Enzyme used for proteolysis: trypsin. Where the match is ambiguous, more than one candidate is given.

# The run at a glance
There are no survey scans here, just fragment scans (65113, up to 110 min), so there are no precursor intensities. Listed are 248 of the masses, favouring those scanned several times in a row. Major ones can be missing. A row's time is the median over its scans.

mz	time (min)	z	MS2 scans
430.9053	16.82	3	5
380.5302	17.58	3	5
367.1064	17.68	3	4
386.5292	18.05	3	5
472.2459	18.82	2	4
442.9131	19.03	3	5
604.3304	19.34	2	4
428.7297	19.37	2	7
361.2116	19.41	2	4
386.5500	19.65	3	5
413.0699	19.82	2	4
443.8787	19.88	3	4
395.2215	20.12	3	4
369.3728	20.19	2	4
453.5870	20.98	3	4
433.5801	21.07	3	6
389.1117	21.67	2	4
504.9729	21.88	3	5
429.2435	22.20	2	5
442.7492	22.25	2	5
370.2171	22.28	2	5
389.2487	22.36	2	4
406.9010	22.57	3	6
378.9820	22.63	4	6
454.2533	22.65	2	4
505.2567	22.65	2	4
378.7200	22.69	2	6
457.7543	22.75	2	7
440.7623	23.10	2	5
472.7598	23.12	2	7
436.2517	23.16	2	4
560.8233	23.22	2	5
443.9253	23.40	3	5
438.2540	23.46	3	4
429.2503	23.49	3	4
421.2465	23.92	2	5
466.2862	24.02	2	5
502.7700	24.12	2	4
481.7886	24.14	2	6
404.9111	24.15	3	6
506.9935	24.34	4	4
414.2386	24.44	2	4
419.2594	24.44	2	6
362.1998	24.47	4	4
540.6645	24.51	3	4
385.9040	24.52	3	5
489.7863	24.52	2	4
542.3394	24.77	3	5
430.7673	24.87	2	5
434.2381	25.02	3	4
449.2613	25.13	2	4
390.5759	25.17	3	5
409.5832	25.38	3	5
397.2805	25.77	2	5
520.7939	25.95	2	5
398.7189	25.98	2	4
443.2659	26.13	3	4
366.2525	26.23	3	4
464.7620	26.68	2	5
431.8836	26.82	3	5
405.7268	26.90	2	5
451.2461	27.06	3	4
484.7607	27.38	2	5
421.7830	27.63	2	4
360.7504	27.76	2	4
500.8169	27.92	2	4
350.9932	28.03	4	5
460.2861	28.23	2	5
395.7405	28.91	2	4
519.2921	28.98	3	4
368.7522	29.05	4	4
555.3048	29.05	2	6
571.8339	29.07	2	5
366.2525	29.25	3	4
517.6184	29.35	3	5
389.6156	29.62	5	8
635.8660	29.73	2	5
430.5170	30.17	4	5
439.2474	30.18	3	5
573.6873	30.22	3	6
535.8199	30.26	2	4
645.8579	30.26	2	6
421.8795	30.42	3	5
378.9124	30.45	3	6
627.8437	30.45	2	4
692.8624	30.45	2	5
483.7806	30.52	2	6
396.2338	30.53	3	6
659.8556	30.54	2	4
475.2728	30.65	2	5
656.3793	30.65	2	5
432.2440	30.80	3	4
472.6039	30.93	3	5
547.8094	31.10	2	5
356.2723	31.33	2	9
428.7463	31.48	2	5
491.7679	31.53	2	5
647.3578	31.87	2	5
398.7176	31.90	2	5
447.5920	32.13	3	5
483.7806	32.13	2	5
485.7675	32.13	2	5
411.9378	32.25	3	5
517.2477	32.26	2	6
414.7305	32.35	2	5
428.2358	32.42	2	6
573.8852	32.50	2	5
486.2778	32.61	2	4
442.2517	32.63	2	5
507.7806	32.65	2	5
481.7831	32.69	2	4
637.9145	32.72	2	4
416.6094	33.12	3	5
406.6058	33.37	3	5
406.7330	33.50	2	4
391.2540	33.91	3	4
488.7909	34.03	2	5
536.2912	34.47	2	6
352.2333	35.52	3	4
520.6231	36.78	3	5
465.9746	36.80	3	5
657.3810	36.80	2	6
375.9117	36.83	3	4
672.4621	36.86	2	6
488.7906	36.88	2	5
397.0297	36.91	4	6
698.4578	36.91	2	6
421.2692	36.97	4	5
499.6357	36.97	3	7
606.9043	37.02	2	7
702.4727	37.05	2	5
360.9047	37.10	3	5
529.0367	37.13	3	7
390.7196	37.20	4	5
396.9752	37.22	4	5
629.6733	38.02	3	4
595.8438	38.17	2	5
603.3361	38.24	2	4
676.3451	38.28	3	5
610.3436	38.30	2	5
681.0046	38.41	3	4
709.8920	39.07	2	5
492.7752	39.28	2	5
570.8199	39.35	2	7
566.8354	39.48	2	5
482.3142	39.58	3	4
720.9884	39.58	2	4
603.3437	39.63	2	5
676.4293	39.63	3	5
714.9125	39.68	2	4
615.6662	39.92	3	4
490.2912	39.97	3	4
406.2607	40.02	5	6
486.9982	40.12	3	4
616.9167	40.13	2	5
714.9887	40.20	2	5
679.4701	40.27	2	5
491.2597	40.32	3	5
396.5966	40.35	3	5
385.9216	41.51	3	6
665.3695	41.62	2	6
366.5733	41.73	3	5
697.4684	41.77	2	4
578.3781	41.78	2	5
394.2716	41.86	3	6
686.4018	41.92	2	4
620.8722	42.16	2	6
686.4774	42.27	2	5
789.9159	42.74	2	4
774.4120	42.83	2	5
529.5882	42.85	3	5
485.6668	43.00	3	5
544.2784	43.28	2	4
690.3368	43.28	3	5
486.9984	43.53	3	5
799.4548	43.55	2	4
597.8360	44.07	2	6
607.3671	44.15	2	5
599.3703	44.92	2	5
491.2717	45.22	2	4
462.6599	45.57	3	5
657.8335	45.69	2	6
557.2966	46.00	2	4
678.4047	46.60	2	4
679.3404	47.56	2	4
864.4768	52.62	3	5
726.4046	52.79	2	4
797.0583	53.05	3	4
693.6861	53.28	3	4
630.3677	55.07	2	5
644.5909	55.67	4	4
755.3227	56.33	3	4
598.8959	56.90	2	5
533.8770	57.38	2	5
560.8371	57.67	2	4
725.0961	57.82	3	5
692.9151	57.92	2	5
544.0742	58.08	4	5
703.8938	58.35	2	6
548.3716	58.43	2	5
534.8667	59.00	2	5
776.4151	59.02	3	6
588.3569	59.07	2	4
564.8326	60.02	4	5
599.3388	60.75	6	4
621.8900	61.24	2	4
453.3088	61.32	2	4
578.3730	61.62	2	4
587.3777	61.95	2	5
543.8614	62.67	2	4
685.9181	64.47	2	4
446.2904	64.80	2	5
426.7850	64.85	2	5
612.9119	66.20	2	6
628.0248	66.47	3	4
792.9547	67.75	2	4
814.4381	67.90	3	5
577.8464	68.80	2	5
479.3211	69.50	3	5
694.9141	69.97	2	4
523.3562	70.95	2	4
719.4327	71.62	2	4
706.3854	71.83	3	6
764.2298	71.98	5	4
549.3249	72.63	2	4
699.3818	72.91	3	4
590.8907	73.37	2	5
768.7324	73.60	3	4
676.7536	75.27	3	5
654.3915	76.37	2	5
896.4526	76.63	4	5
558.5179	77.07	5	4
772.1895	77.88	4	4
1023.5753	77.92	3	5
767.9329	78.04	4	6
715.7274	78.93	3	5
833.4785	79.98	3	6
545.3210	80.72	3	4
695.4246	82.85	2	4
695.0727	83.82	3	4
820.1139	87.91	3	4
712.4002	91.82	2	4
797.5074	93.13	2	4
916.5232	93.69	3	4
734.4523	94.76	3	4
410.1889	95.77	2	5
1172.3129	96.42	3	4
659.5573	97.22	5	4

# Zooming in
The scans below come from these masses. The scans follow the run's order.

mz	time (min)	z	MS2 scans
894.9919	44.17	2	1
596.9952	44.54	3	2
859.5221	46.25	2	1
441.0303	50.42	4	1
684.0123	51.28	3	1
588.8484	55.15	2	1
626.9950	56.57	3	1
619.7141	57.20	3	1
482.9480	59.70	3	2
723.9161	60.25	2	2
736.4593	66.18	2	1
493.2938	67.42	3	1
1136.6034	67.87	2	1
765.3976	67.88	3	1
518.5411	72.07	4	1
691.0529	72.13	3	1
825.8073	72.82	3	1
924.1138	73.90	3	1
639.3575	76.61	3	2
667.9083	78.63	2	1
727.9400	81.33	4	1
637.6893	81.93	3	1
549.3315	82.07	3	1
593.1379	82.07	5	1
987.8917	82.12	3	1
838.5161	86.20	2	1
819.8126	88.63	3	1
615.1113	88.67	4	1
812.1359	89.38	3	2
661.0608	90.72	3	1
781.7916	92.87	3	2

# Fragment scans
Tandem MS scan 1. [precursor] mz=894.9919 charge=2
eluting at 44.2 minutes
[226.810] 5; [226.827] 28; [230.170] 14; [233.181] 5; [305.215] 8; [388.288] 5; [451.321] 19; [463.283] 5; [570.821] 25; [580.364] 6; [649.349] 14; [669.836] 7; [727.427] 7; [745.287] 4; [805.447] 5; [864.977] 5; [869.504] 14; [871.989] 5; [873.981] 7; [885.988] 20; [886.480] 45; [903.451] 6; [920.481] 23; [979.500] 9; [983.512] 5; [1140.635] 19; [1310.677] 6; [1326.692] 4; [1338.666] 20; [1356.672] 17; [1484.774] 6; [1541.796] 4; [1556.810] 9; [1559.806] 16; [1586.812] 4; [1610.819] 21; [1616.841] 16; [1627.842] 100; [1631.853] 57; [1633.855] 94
Candidates:
#1 (+304.21)-SAADRDAAFEK(+304.21) (99%)
Assignments: {"305.215": "tag ion", "451.321": "y1", "463.283": "b2", "570.821": "y7^2", "580.364": "y2", "649.349": "b4", "669.836": "b10^2", "727.427": "y3", "805.447": "b5", "869.504": "y5", "885.988": "precursor-H2O^2", "886.480": "precursor-NH3^2", "903.451": "b6-NH3", "920.481": "b6", "1140.635": "y7", "1326.692": "y9", "1338.666": "b10"}

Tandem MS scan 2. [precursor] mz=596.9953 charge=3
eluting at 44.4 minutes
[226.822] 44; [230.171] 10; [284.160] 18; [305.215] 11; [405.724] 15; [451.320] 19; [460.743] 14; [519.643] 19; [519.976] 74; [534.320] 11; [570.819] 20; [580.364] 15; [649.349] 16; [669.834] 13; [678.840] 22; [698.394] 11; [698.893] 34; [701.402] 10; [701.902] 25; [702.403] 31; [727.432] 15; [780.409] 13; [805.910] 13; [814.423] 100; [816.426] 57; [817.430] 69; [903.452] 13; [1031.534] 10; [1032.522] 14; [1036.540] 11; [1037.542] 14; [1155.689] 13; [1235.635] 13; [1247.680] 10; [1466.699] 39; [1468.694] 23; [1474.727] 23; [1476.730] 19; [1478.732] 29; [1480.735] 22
Same neutral mass as scan 1, at another charge and at about the same time. Recurring here: that scan's b4, b10^2, y1, y2, y3 and y7^2.
Candidates:
#1 (+304.21)-SAADRDAAFEK(+304.21) (90%)
Assignments: {"305.215": "tag ion", "451.320": "y1", "460.743": "b6^2", "534.320": "b3", "570.819": "y7^2", "580.364": "y2", "649.349": "b4", "669.834": "b10^2", "727.432": "y3", "903.452": "b6-NH3"}

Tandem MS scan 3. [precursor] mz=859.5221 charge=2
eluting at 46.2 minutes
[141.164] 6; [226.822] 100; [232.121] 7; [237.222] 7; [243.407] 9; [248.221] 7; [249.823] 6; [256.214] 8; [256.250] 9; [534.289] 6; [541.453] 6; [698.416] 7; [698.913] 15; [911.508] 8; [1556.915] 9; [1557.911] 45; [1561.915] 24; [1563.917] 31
Candidates: unassigned

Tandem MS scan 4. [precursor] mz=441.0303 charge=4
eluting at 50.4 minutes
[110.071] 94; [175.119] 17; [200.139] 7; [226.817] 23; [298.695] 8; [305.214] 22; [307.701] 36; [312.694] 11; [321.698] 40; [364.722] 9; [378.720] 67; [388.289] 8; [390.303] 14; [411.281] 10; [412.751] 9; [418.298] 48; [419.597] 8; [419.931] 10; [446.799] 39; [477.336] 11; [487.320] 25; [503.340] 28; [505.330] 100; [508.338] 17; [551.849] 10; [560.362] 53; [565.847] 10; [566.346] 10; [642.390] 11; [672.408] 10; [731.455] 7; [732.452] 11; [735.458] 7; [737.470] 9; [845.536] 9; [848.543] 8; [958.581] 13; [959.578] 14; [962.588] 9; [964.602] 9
Candidates:
#1 (+304.21)-LSHNIATLK(+304.21)R (99%)
Assignments: {"110.071": "imm(H)", "175.119": "y1", "305.214": "tag ion", "312.694": "b3-H2O^2", "321.698": "b3^2", "378.720": "b4^2", "390.303": "a1", "411.281": "y4^2", "418.298": "b1", "419.597": "y8^3", "419.931": "y8^3 13C", "446.799": "y5^2", "477.336": "a2", "487.320": "b2-H2O", "503.340": "y6^2", "505.330": "b2", "551.849": "y7-NH3^2", "560.362": "y7^2", "642.390": "b3", "672.408": "y9^2"}

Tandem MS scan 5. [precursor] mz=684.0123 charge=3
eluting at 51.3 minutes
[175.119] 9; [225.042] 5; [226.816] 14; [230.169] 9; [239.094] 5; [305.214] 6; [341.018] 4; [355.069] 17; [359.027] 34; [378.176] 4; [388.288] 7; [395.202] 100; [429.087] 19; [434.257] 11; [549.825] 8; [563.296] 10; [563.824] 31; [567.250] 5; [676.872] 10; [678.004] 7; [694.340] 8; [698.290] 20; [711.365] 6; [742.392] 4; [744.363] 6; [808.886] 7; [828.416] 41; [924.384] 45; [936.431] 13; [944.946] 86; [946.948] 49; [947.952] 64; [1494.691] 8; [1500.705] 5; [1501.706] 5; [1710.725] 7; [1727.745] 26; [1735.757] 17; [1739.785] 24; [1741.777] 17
Candidates:
#1 (+304.21)-EEMK(+304.21)PEMGDYGR (99%)
Assignments: {"175.119": "y1", "305.214": "tag ion", "378.176": "y3-NH3", "395.202": "y3", "434.257": "b1", "563.296": "b2", "563.824": "b4^2", "567.250": "y5", "676.872": "b6^2", "678.004": "precursor-H2O^3", "694.340": "b3", "698.290": "y6", "742.392": "b7^2", "744.363": "y10^2", "808.886": "y11^2", "828.416": "b9^2", "924.384": "y8"}

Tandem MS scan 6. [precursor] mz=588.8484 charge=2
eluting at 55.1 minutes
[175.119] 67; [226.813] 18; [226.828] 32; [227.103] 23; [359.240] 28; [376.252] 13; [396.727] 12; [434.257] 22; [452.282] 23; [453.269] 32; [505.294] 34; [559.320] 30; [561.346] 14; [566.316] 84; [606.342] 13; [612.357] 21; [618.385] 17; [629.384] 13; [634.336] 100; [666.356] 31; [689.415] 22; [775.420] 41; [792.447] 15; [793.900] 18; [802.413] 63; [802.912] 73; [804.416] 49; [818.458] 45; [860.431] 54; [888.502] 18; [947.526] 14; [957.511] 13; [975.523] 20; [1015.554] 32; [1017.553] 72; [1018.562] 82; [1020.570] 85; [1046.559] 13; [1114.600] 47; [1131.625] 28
Candidates:
#1 (+304.21)-AIEAELAR (95%)
Assignments: {"175.119": "y1", "359.240": "y3", "376.252": "b1", "559.320": "y5", "689.415": "b4", "818.458": "b5"}
Likely co-fragmented peptide: (+304.21)-EAEPEIYNAIRR, charge 3, m/z 588.99; its peaks: b2 505.294, y5 629.384, b3 634.336, y6 792.447, b5 860.431, y9 1131.625

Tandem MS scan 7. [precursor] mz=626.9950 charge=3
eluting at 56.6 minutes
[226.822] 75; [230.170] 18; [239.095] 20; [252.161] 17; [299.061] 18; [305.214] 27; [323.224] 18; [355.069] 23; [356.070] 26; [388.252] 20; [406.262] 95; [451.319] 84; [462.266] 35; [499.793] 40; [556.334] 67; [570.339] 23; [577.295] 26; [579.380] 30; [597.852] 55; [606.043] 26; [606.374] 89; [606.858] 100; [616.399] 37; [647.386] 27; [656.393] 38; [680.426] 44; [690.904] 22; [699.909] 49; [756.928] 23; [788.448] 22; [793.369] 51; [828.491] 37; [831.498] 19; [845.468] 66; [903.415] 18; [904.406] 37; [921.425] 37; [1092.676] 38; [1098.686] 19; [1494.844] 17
Candidates:
#1 (+304.21)-TPIGDGLQTDDSSIR (99%)
Assignments: {"305.214": "tag ion", "406.262": "b1", "462.266": "y4", "577.295": "y5", "616.399": "b3", "788.448": "b5", "793.369": "y7", "845.468": "b6", "903.415": "y8-H2O", "904.406": "y8-NH3", "921.425": "y8"}

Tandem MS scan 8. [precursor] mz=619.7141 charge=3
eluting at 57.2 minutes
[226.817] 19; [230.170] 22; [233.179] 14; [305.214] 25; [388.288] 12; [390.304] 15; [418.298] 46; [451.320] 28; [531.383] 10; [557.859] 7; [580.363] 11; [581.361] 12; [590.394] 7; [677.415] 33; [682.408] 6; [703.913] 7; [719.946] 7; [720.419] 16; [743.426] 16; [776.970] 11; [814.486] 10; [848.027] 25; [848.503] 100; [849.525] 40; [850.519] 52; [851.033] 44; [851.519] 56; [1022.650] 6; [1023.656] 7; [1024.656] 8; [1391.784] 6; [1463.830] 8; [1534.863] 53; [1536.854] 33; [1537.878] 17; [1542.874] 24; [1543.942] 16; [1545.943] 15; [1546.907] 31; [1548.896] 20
Candidates:
#1 (+304.21)-LYTK(+304.21)YEK(+304.21) (99%)
Assignments: {"305.214": "tag ion", "390.304": "a1", "418.298": "b1", "451.320": "y1", "557.859": "b4^2", "580.363": "y2", "581.361": "b2", "682.408": "b3", "703.913": "b6^2", "720.419": "y6^2", "743.426": "y3"}

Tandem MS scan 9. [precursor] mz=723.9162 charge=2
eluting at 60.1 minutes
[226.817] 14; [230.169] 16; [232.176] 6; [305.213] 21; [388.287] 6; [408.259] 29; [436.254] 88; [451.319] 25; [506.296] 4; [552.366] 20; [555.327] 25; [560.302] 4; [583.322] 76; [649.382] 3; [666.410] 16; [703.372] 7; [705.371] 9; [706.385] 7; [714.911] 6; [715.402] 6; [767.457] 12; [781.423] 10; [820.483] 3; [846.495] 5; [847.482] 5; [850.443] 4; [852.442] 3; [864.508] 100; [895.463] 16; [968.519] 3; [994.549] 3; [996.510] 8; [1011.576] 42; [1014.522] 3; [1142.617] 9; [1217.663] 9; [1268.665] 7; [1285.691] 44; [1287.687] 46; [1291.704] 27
Candidates:
#1 (+304.21)-MFPTNTK(+304.21) (99%)
Assignments: {"305.213": "tag ion", "408.259": "a1", "436.254": "b1", "451.319": "y1", "506.296": "y6^2", "552.366": "y2", "555.327": "a2", "583.322": "b2", "649.382": "y3-NH3", "666.410": "y3", "714.911": "precursor-H2O^2", "715.402": "precursor-NH3^2", "767.457": "y4", "781.423": "b4", "846.495": "y5-H2O", "847.482": "y5-NH3", "864.508": "y5", "895.463": "b5", "968.519": "a6", "994.549": "y6-NH3", "996.510": "b6", "1011.576": "y6"}

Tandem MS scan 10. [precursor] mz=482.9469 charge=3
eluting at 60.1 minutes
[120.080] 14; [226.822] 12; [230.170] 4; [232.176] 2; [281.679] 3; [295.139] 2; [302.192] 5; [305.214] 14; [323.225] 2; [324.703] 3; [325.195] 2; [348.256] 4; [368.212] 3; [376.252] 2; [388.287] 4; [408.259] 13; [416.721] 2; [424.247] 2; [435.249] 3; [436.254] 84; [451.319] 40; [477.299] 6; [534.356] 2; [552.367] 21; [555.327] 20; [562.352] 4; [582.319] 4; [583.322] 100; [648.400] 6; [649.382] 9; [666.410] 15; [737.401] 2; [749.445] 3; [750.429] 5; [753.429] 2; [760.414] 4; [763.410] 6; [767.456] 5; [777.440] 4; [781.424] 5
Same neutral mass as scan 9, in a different charge state and at about the same time. The peaks in common include that scan's b1, b2, b4, y1, y2, y3 and y4.
Candidates:
#1 (+304.21)-MFPTNTK(+304.21) (99%)
Assignments: {"120.080": "imm(F)", "305.214": "tag ion", "324.703": "y3-H2O^2", "325.195": "y3-NH3^2", "408.259": "a1", "424.247": "y5-NH3^2", "436.254": "b1", "451.319": "y1", "534.356": "y2-H2O", "552.367": "y2", "555.327": "a2", "583.322": "b2", "648.400": "y3-H2O", "649.382": "y3-NH3", "666.410": "y3", "749.445": "y4-H2O", "750.429": "y4-NH3", "753.429": "a4", "763.410": "b4-H2O", "767.456": "y4", "781.424": "b4"}

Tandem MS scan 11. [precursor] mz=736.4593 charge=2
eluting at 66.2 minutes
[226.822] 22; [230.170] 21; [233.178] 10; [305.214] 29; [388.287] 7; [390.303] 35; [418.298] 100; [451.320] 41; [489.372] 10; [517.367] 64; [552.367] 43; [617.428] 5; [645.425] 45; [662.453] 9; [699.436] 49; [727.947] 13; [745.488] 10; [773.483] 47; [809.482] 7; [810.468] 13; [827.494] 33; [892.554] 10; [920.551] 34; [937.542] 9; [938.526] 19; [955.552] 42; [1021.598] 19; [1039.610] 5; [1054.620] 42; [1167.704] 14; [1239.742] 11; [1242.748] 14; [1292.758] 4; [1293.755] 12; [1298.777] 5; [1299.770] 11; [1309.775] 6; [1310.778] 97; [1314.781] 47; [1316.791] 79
Candidates:
#1 (+304.21)-LVQQFTK(+304.21) (99%)
Assignments: {"305.214": "tag ion", "390.303": "a1", "418.298": "b1", "451.320": "y1", "489.372": "a2", "517.367": "b2", "552.367": "y2", "617.428": "a3", "645.425": "b3", "699.436": "y3", "727.947": "precursor-NH3^2", "745.488": "a4", "773.483": "b4", "809.482": "y4-H2O", "810.468": "y4-NH3", "827.494": "y4", "892.554": "a5", "920.551": "b5", "937.542": "y5-H2O", "938.526": "y5-NH3", "955.552": "y5", "1021.598": "b6", "1054.620": "y6"}

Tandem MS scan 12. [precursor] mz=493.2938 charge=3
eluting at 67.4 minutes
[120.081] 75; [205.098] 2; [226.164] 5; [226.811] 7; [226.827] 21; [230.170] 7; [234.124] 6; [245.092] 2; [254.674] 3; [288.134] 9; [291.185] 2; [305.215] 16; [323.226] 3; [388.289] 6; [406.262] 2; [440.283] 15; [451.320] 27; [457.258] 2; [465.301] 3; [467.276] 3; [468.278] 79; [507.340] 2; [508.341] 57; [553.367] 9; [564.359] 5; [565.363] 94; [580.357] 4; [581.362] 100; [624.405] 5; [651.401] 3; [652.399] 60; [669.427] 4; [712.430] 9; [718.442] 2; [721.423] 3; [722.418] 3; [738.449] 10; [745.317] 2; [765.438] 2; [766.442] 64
Candidates:
#1 (+304.21)-YLANFGGK(+304.21) (99%)
Assignments: {"120.081": "imm(F)", "205.098": "internal-FG", "226.164": "y1^2", "254.674": "y2^2", "305.215": "tag ion", "440.283": "a1", "451.320": "y1", "468.278": "b1", "508.341": "y2", "553.367": "a2", "565.363": "y3", "581.362": "b2", "624.405": "a3", "652.399": "b3", "712.430": "y4", "738.449": "a4", "766.442": "b4"}

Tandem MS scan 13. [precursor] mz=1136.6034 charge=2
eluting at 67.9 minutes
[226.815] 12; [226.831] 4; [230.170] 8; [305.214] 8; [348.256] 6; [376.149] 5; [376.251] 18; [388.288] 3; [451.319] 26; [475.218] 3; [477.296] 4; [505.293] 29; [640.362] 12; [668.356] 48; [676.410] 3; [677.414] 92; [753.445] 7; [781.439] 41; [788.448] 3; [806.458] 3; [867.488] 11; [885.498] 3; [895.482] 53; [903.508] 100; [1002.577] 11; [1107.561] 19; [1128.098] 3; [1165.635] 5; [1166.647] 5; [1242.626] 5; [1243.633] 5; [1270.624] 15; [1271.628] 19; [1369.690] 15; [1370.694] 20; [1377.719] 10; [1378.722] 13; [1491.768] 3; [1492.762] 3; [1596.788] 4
Candidates:
#1 (+304.21)-AEYINPDYVPEPEK(+304.21) (99%)
Assignments: {"305.214": "tag ion", "348.256": "a1", "376.149": "internal-PDY", "376.251": "b1", "451.319": "y1", "475.218": "internal-PDYV", "477.296": "a2", "505.293": "b2", "640.362": "a3", "668.356": "b3", "677.414": "y3", "753.445": "a4", "781.439": "b4", "788.448": "y4-H2O", "806.458": "y4", "867.488": "a5", "885.498": "y5-H2O", "895.482": "b5", "903.508": "y5", "1002.577": "y6", "1107.561": "b7", "1165.635": "y7", "1166.647": "y7 13C", "1242.626": "a8", "1243.633": "a8 13C", "1270.624": "b8", "1271.628": "b8 13C", "1369.690": "b9", "1370.694": "b9 13C", "1377.719": "y9", "1378.722": "y9 13C", "1491.768": "y10", "1492.762": "y10 13C"}

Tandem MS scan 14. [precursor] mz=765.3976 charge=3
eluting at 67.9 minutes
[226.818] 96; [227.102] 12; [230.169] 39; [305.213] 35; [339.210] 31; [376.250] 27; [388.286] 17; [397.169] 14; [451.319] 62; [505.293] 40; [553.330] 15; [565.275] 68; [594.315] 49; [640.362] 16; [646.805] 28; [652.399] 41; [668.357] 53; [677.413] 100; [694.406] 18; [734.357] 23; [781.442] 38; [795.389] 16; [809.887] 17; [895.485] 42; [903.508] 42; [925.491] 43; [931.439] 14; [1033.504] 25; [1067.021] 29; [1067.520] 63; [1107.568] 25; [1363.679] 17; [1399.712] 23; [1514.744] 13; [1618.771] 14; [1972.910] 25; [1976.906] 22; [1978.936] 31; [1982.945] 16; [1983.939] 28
Against scan 13, this peptide measures about 21.98 Da heavier. Recurring here: that scan's b1, b2, b3, b4, b5, b7, y1 and y3. Shifted by that mass: that scan's y5 to 925.491, y9 to 1399.712.
Candidates:
#1 (+304.21)-AEYINPDYVPEPEK(+304.21) with a sodium ion in place of a proton (+21.982 Da) (unlocalised) (90%)
Assignments: {"227.102": "internal-PE", "305.213": "tag ion", "339.210": "y3^2", "376.250": "b1", "451.319": "y1", "505.293": "b2", "594.315": "y7^2", "640.362": "a3", "668.357": "b3", "677.413": "y3", "781.442": "b4", "895.485": "b5", "925.491": "y5", "1107.568": "b7", "1399.712": "y9"}

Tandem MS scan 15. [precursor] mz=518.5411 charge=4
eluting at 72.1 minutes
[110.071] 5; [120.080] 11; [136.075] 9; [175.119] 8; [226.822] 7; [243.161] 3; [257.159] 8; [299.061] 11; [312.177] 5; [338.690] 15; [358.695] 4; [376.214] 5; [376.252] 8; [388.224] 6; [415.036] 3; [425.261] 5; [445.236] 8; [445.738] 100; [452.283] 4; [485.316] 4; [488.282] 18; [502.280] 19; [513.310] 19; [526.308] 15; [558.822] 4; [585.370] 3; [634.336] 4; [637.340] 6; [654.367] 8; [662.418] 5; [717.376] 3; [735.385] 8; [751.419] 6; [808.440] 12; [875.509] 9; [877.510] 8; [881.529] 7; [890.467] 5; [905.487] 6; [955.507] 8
Candidates:
#1 (+304.21)-AHYVDIIFGPQTLHR (99%)
Assignments: {"110.071": "imm(H)", "120.080": "imm(F)", "136.075": "imm(Y)", "175.119": "y1", "257.159": "b2^2", "312.177": "y2", "338.690": "b3^2", "376.214": "y6^2", "376.252": "b1", "388.224": "b4^2", "425.261": "y3", "445.738": "b5^2", "485.316": "a2", "502.280": "b6^2", "513.310": "b2", "526.308": "y4", "558.822": "b7^2", "637.340": "y5-NH3", "654.367": "y5", "751.419": "y6", "808.440": "y7", "890.467": "b5", "955.507": "y8"}

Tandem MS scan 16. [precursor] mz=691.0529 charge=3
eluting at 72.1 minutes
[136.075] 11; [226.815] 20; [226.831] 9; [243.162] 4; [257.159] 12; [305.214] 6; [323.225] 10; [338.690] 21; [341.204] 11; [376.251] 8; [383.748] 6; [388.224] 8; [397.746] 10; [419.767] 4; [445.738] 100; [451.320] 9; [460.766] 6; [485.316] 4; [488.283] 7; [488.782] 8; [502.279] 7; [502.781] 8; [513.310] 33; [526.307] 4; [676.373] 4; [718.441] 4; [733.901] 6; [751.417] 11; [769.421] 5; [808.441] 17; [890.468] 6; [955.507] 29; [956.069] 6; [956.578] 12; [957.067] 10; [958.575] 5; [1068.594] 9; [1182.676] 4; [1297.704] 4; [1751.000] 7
Same neutral mass as scan 15, in a different charge state and at about the same time. Recurring here: that scan's b4^2, b5, b5^2, b6^2, y4, y6, y7 and y8.
Candidates:
#1 (+304.21)-AHYVDIIFGPQTLHR (99%)
Assignments: {"136.075": "imm(Y)", "257.159": "b2^2", "305.214": "tag ion", "338.690": "b3^2", "376.251": "b1", "388.224": "b4^2", "445.738": "b5^2", "485.316": "a2", "502.279": "b6^2", "502.781": "b6^2 13C", "513.310": "b2", "526.307": "y4", "676.373": "b3", "751.417": "y6", "808.441": "y7", "890.468": "b5", "955.507": "y8", "1068.594": "y9"}

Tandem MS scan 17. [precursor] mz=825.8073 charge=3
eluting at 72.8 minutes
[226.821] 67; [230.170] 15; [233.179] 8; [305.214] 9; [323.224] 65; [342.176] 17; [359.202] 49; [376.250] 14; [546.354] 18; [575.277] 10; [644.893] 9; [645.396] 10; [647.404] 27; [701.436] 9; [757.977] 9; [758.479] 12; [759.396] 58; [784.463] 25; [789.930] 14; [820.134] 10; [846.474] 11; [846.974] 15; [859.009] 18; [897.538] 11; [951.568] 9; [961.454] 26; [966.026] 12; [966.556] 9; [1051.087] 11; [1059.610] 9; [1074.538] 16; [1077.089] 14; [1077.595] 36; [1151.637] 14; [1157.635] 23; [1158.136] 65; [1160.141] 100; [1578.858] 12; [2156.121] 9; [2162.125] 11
Candidates: unassigned

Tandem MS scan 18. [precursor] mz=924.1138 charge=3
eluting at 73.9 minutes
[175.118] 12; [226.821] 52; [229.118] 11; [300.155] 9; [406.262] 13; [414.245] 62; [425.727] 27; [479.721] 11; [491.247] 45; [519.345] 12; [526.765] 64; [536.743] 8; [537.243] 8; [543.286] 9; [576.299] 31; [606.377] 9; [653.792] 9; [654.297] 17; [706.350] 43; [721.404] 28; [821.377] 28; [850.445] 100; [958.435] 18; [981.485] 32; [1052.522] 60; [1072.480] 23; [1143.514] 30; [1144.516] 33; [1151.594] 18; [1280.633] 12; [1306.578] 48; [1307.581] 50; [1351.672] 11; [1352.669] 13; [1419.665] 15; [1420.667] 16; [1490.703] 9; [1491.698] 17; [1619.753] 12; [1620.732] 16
Candidates:
#1 (+304.21)-TLSDEMAVEAIYANHDYEPAAR (99%)
Assignments: {"175.118": "y1", "229.118": "internal-VE", "300.155": "internal-AVE", "406.262": "b1", "414.245": "y4", "479.721": "y8^2", "519.345": "b2", "536.743": "y9^2", "537.243": "y9^2 13C", "543.286": "y5", "606.377": "b3", "653.792": "y11^2", "706.350": "y6", "721.404": "b4", "821.377": "y7", "850.445": "b5", "958.435": "y8", "981.485": "b6", "1052.522": "b7", "1072.480": "y9", "1143.514": "y10", "1144.516": "y10 13C", "1151.594": "b8", "1280.633": "b9", "1306.578": "y11", "1307.581": "y11 13C", "1351.672": "b10", "1352.669": "b10 13C", "1419.665": "y12", "1420.667": "y12 13C", "1490.703": "y13", "1619.753": "y14"}

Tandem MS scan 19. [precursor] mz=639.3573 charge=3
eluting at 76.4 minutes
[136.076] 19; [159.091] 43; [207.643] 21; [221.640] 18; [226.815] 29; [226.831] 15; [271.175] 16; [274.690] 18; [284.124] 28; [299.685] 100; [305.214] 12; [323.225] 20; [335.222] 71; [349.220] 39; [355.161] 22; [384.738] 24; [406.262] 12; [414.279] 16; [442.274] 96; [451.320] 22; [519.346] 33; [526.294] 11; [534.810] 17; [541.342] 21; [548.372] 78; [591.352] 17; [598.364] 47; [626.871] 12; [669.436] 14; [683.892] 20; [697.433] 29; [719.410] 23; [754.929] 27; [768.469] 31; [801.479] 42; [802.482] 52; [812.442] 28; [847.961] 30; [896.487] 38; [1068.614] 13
Candidates:
#1 (+304.21)-TLPAGGWYSMPK(+304.21) (90%)
Assignments: {"136.076": "imm(Y)", "159.091": "imm(W)", "274.690": "y2^2", "305.214": "tag ion", "406.262": "b1", "451.320": "y1", "519.346": "b2", "548.372": "y2", "801.479": "b6"}

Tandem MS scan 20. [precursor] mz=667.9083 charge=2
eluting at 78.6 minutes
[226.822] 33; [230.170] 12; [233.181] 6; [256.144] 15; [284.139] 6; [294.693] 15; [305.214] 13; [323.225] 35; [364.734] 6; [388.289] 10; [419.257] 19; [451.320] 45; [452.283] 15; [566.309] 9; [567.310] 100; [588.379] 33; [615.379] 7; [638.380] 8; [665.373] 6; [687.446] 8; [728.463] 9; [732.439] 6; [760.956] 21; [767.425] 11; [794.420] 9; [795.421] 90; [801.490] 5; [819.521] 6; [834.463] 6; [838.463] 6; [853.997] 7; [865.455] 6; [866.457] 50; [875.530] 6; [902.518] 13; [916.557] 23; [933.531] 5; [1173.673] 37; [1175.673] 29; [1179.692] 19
Candidates:
#1 (+304.21)-NPVIFLTAR (90%)
Assignments: {"305.214": "tag ion", "419.257": "b1", "615.379": "b3", "728.463": "b4", "875.530": "b5", "916.557": "y8"}

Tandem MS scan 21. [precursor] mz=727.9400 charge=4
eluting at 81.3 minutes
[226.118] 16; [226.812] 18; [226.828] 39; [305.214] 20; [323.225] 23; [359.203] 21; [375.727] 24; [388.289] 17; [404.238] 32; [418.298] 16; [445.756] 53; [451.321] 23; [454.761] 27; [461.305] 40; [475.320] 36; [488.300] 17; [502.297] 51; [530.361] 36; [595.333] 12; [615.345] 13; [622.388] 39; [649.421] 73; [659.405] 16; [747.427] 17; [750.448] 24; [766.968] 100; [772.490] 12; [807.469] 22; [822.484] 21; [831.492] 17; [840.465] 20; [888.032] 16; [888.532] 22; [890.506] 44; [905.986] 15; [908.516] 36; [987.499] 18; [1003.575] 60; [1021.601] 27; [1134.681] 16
Candidates:
#1 (+304.21)-IGFQGTLLIEPK(+304.21)PQEPTK(+304.21) (99%)
Assignments: {"226.118": "internal-PQ", "305.214": "tag ion", "418.298": "b1", "451.321": "y1", "475.320": "b2", "530.361": "internal-PK(+304.21)", "622.388": "b3", "649.421": "y3", "659.405": "internal-EPK(+304.21)", "750.448": "b4", "766.968": "y8^2", "772.490": "internal-IEPK(+304.21)", "807.469": "b5", "822.484": "y9-H2O^2", "831.492": "y9^2", "888.032": "y10^2", "888.532": "y10^2 13C", "890.506": "b6-H2O", "908.516": "b6", "1003.575": "y6", "1021.601": "b7", "1134.681": "b8"}

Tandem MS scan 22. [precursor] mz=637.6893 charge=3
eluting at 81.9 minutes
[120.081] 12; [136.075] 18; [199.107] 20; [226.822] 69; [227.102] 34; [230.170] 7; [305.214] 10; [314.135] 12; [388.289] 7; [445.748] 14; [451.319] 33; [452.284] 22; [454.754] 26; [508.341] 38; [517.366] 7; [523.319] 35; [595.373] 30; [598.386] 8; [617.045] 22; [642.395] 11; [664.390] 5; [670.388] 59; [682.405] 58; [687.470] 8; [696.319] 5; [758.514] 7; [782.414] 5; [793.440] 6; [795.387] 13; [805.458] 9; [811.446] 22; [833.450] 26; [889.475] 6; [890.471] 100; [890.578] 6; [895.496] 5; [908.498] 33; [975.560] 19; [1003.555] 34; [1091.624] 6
Candidates:
#1 (+304.21)-FAFYGLPESSGK(+304.21) (99%)
Assignments: {"120.081": "imm(F)", "136.075": "imm(Y)", "199.107": "internal-PE-CO", "227.102": "internal-PE", "305.214": "tag ion", "314.135": "internal-PES", "445.748": "y6-H2O^2", "451.319": "y1", "452.284": "b1", "454.754": "y6^2", "508.341": "y2", "523.319": "b2", "595.373": "y3", "642.395": "a3", "664.390": "y4-H2O", "670.388": "b3", "682.405": "y4", "793.440": "y5-H2O", "805.458": "a4", "811.446": "y5", "833.450": "b4", "890.471": "b5", "908.498": "y6", "975.560": "a6", "1003.555": "b6"}

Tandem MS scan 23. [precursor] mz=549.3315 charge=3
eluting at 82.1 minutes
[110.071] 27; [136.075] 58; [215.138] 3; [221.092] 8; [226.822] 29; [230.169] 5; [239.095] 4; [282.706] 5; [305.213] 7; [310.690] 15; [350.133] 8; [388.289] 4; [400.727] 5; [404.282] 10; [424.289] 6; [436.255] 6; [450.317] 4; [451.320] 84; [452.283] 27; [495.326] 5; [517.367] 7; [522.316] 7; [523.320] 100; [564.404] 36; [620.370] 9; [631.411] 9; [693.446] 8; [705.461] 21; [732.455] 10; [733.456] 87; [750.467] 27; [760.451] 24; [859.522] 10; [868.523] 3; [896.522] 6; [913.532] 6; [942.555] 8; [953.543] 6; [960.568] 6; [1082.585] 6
Candidates:
#1 (+304.21)-FAPLYGELK(+304.21) (99%)
Assignments: {"136.075": "imm(Y)", "221.092": "internal-YG", "282.706": "y2^2", "305.213": "tag ion", "350.133": "internal-YGE", "424.289": "a1", "451.320": "y1", "452.283": "b1", "495.326": "a2", "523.320": "b2", "564.404": "y2", "620.370": "b3", "693.446": "y3", "705.461": "a4", "732.455": "y4-H2O", "733.456": "b4", "750.467": "y4", "868.523": "a5", "896.522": "b5", "913.532": "y5", "953.543": "b6", "1082.585": "b7"}

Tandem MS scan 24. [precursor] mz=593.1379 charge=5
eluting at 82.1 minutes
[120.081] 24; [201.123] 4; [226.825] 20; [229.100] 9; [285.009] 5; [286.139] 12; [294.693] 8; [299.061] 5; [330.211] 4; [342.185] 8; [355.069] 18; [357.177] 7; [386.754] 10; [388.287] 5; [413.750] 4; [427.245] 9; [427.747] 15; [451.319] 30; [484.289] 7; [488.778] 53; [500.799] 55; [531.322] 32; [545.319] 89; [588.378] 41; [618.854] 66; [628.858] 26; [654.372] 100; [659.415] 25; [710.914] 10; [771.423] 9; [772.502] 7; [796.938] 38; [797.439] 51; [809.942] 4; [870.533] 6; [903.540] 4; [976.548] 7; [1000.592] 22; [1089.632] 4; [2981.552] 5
Candidates:
#1 (+304.21)-RTNVSNIFAIGDIAGQPMLAHK(+304.21) (99%)
Assignments: {"120.081": "imm(F)", "229.100": "internal-PM", "286.139": "internal-IGD", "294.693": "y2^2", "330.211": "y3^2", "342.185": "internal-PML", "357.177": "internal-AIGD", "386.754": "y4^2", "451.319": "y1", "488.778": "b6^2", "500.799": "y6^2", "545.319": "b7^2", "588.378": "y2", "618.854": "b8^2", "628.858": "y9^2", "654.372": "b9^2", "659.415": "y3", "710.914": "b10^2", "771.423": "y12^2", "772.502": "y4", "796.938": "b12^2", "797.439": "b12^2 13C", "903.540": "y5", "976.548": "b6", "1000.592": "y6", "1089.632": "b7"}

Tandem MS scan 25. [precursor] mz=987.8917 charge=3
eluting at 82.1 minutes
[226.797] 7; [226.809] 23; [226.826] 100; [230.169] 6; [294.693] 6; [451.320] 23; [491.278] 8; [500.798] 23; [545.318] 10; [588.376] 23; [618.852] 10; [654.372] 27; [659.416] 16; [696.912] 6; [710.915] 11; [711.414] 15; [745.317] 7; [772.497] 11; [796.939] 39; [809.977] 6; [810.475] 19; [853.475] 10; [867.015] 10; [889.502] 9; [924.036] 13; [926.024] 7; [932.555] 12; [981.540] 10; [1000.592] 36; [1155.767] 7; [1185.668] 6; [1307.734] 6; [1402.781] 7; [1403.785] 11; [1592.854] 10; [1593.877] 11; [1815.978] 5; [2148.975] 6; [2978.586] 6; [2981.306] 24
The same neutral mass as scan 24, in a different charge state and at about the same time. The peaks in common include that scan's b12^2, y1, y2, y2^2, y3, y4, y6 and y6^2.
Candidates:
#1 (+304.21)-RTNVSNIFAIGDIAGQPMLAHK(+304.21) (99%)
Assignments: {"294.693": "y2^2", "451.320": "y1", "500.798": "y6^2", "545.318": "b7^2", "588.376": "y2", "618.852": "b8^2", "654.372": "b9^2", "659.416": "y3", "710.915": "b10^2", "711.414": "b10^2 13C", "772.497": "y4", "796.939": "b12^2", "853.475": "b13^2", "981.540": "b16^2", "1000.592": "y6", "1185.668": "y8", "1307.734": "b9", "1403.785": "b10-NH3", "1592.854": "b12", "1815.978": "b15-H2O"}

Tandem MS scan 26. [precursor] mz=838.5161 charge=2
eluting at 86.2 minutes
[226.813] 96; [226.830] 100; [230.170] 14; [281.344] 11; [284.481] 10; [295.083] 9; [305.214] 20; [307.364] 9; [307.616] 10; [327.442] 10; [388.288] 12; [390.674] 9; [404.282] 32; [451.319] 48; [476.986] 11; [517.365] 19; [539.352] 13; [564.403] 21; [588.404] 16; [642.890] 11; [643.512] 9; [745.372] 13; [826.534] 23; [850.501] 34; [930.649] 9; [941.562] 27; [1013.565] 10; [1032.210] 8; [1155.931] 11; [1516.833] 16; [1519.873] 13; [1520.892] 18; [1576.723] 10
Candidates:
#1 (+304.21)-VLAFN(+0.98)YVLK(+304.21) (99%)
Assignments: {"305.214": "tag ion", "404.282": "b1", "451.319": "y1", "517.365": "b2", "564.403": "y2", "588.404": "b3", "826.534": "y4", "850.501": "b5", "941.562": "y5", "1013.565": "b6"}

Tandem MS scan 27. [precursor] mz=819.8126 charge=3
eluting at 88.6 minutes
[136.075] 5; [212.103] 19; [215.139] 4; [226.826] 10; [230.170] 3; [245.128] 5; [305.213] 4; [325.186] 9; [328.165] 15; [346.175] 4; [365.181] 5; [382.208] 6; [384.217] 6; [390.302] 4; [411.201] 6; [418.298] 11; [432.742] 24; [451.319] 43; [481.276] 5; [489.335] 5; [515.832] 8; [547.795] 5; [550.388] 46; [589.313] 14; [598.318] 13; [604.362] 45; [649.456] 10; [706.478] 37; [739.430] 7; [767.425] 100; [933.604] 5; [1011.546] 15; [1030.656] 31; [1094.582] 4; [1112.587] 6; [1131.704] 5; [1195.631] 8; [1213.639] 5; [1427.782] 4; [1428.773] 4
Candidates:
#1 (+304.21)-IADYPFTTLTPNLGVVK(+304.21) (99%)
Assignments: {"136.075": "imm(Y)", "212.103": "internal-PN", "215.139": "internal-TL", "245.128": "internal-PF", "305.213": "tag ion", "325.186": "internal-PNL", "328.165": "internal-PFT-H2O", "346.175": "internal-PFT", "382.208": "internal-PNLG", "390.302": "a1", "418.298": "b1", "451.319": "y1", "481.276": "internal-PNLGV", "489.335": "b2", "515.832": "y7^2", "550.388": "y2", "604.362": "b3", "649.456": "y3", "706.478": "y4", "739.430": "a4", "767.425": "b4", "933.604": "y6", "1011.546": "b6", "1030.656": "y7", "1094.582": "b7-H2O", "1112.587": "b7", "1131.704": "y8", "1195.631": "b8-H2O", "1213.639": "b8", "1427.782": "b10", "1428.773": "b10 13C"}

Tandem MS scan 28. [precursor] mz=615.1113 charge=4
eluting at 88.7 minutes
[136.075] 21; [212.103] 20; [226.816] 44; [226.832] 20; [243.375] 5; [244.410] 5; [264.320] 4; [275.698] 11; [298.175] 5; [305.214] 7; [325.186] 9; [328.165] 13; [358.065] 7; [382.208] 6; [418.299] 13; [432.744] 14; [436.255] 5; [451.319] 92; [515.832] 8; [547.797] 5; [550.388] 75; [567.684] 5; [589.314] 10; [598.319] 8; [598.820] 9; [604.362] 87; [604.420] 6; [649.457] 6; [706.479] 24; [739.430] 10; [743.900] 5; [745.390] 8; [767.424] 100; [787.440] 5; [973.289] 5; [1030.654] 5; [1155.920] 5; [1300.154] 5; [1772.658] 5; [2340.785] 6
Same neutral mass as scan 27, at another charge and at about the same time. The peaks in common include scan 27's b3, b4, y1, y2, y3, y4, y7 and y7^2.
Candidates:
#1 (+304.21)-IADYPFTTLTPNLGVVK(+304.21) (99%)
Assignments: {"136.075": "imm(Y)", "212.103": "internal-PN", "275.698": "y2^2", "305.214": "tag ion", "325.186": "internal-PNL", "382.208": "internal-PNLG", "418.299": "b1", "451.319": "y1", "515.832": "y7^2", "550.388": "y2", "604.362": "b3", "649.457": "y3", "706.479": "y4", "739.430": "a4", "767.424": "b4", "1030.654": "y7"}

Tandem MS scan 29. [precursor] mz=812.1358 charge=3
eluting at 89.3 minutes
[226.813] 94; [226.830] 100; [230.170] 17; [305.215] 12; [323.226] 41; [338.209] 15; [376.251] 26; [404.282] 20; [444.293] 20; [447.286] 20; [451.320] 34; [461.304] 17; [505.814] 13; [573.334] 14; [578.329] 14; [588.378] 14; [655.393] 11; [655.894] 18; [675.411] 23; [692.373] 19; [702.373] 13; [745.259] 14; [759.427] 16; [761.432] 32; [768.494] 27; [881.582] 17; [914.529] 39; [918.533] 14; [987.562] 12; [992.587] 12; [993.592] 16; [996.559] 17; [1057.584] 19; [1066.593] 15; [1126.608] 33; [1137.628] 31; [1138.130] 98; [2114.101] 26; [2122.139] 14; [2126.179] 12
Candidates:
#1 (+304.21)-VGPPIIEEFGVFGISHK(+304.21) (99%)
Assignments: {"305.215": "tag ion", "338.209": "y3^2", "404.282": "b1", "451.320": "y1", "461.304": "b2", "588.378": "y2", "675.411": "y3", "768.494": "b5", "881.582": "b6", "987.562": "y15^2", "992.587": "y6"}

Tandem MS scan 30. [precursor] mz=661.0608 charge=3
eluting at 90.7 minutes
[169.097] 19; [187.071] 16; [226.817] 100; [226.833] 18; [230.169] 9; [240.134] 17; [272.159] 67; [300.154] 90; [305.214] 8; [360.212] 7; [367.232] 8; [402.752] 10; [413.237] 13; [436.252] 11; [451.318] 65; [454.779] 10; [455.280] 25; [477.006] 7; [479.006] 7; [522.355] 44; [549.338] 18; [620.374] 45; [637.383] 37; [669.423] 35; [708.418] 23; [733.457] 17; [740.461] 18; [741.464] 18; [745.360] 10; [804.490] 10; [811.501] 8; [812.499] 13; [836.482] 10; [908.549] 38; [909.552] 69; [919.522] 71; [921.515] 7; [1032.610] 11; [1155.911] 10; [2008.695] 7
Candidates:
#1 (+304.21)-MIAIADILQAGEK(+304.21) (99%)
Assignments: {"300.154": "internal-IAD", "305.214": "tag ion", "413.237": "internal-IADI", "436.252": "b1", "451.318": "y1", "549.338": "b2", "620.374": "b3", "637.383": "y3", "708.418": "y4", "733.457": "b4", "804.490": "b5", "836.482": "y5", "919.522": "b6", "1032.610": "b7"}

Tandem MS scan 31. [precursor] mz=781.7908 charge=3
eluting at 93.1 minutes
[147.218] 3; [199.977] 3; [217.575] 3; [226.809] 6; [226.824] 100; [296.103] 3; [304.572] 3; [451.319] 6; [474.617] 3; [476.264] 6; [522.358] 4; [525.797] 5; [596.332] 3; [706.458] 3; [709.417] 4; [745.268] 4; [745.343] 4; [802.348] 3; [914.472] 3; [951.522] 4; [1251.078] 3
Candidates:
#1 (+304.21)-YQIQNVVLDTVMLAK(+304.21) (90%)
Assignments: {"451.319": "y1", "522.358": "y2", "596.332": "b2", "709.417": "b3", "951.522": "b5"}

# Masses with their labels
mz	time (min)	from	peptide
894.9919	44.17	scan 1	(+304.21)-SAADRDAAFEK(+304.21)
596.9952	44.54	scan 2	(+304.21)-SAADRDAAFEK(+304.21)
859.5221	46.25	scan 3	unassigned
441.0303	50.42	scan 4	(+304.21)-LSHNIATLK(+304.21)R
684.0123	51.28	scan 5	(+304.21)-EEMK(+304.21)PEMGDYGR
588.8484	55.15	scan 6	(+304.21)-AIEAELAR
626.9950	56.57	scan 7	(+304.21)-TPIGDGLQTDDSSIR
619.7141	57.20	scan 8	(+304.21)-LYTK(+304.21)YEK(+304.21)
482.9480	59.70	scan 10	(+304.21)-MFPTNTK(+304.21)
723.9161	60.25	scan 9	(+304.21)-MFPTNTK(+304.21)
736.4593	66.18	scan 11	(+304.21)-LVQQFTK(+304.21)
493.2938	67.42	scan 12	(+304.21)-YLANFGGK(+304.21)
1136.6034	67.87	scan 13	(+304.21)-AEYINPDYVPEPEK(+304.21)
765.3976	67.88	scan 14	(+304.21)-AEYINPDYVPEPEK(+304.21) + a sodium ion in place of a proton (+21.982 Da) (site open)
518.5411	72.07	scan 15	(+304.21)-AHYVDIIFGPQTLHR
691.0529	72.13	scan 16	(+304.21)-AHYVDIIFGPQTLHR
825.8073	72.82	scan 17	unassigned
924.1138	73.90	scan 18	(+304.21)-TLSDEMAVEAIYANHDYEPAAR
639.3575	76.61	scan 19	(+304.21)-TLPAGGWYSMPK(+304.21)
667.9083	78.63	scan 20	(+304.21)-NPVIFLTAR
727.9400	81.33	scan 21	(+304.21)-IGFQGTLLIEPK(+304.21)PQEPTK(+304.21)
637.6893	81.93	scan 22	(+304.21)-FAFYGLPESSGK(+304.21)
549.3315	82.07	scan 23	(+304.21)-FAPLYGELK(+304.21)
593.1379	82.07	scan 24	(+304.21)-RTNVSNIFAIGDIAGQPMLAHK(+304.21)
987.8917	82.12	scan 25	(+304.21)-RTNVSNIFAIGDIAGQPMLAHK(+304.21)
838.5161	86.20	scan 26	(+304.21)-VLAFN(+0.98)YVLK(+304.21)
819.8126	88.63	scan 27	(+304.21)-IADYPFTTLTPNLGVVK(+304.21)
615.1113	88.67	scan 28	(+304.21)-IADYPFTTLTPNLGVVK(+304.21)
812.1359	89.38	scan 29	(+304.21)-VGPPIIEEFGVFGISHK(+304.21)
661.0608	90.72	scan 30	(+304.21)-MIAIADILQAGEK(+304.21)
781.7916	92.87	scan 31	(+304.21)-YQIQNVVLDTVMLAK(+304.21)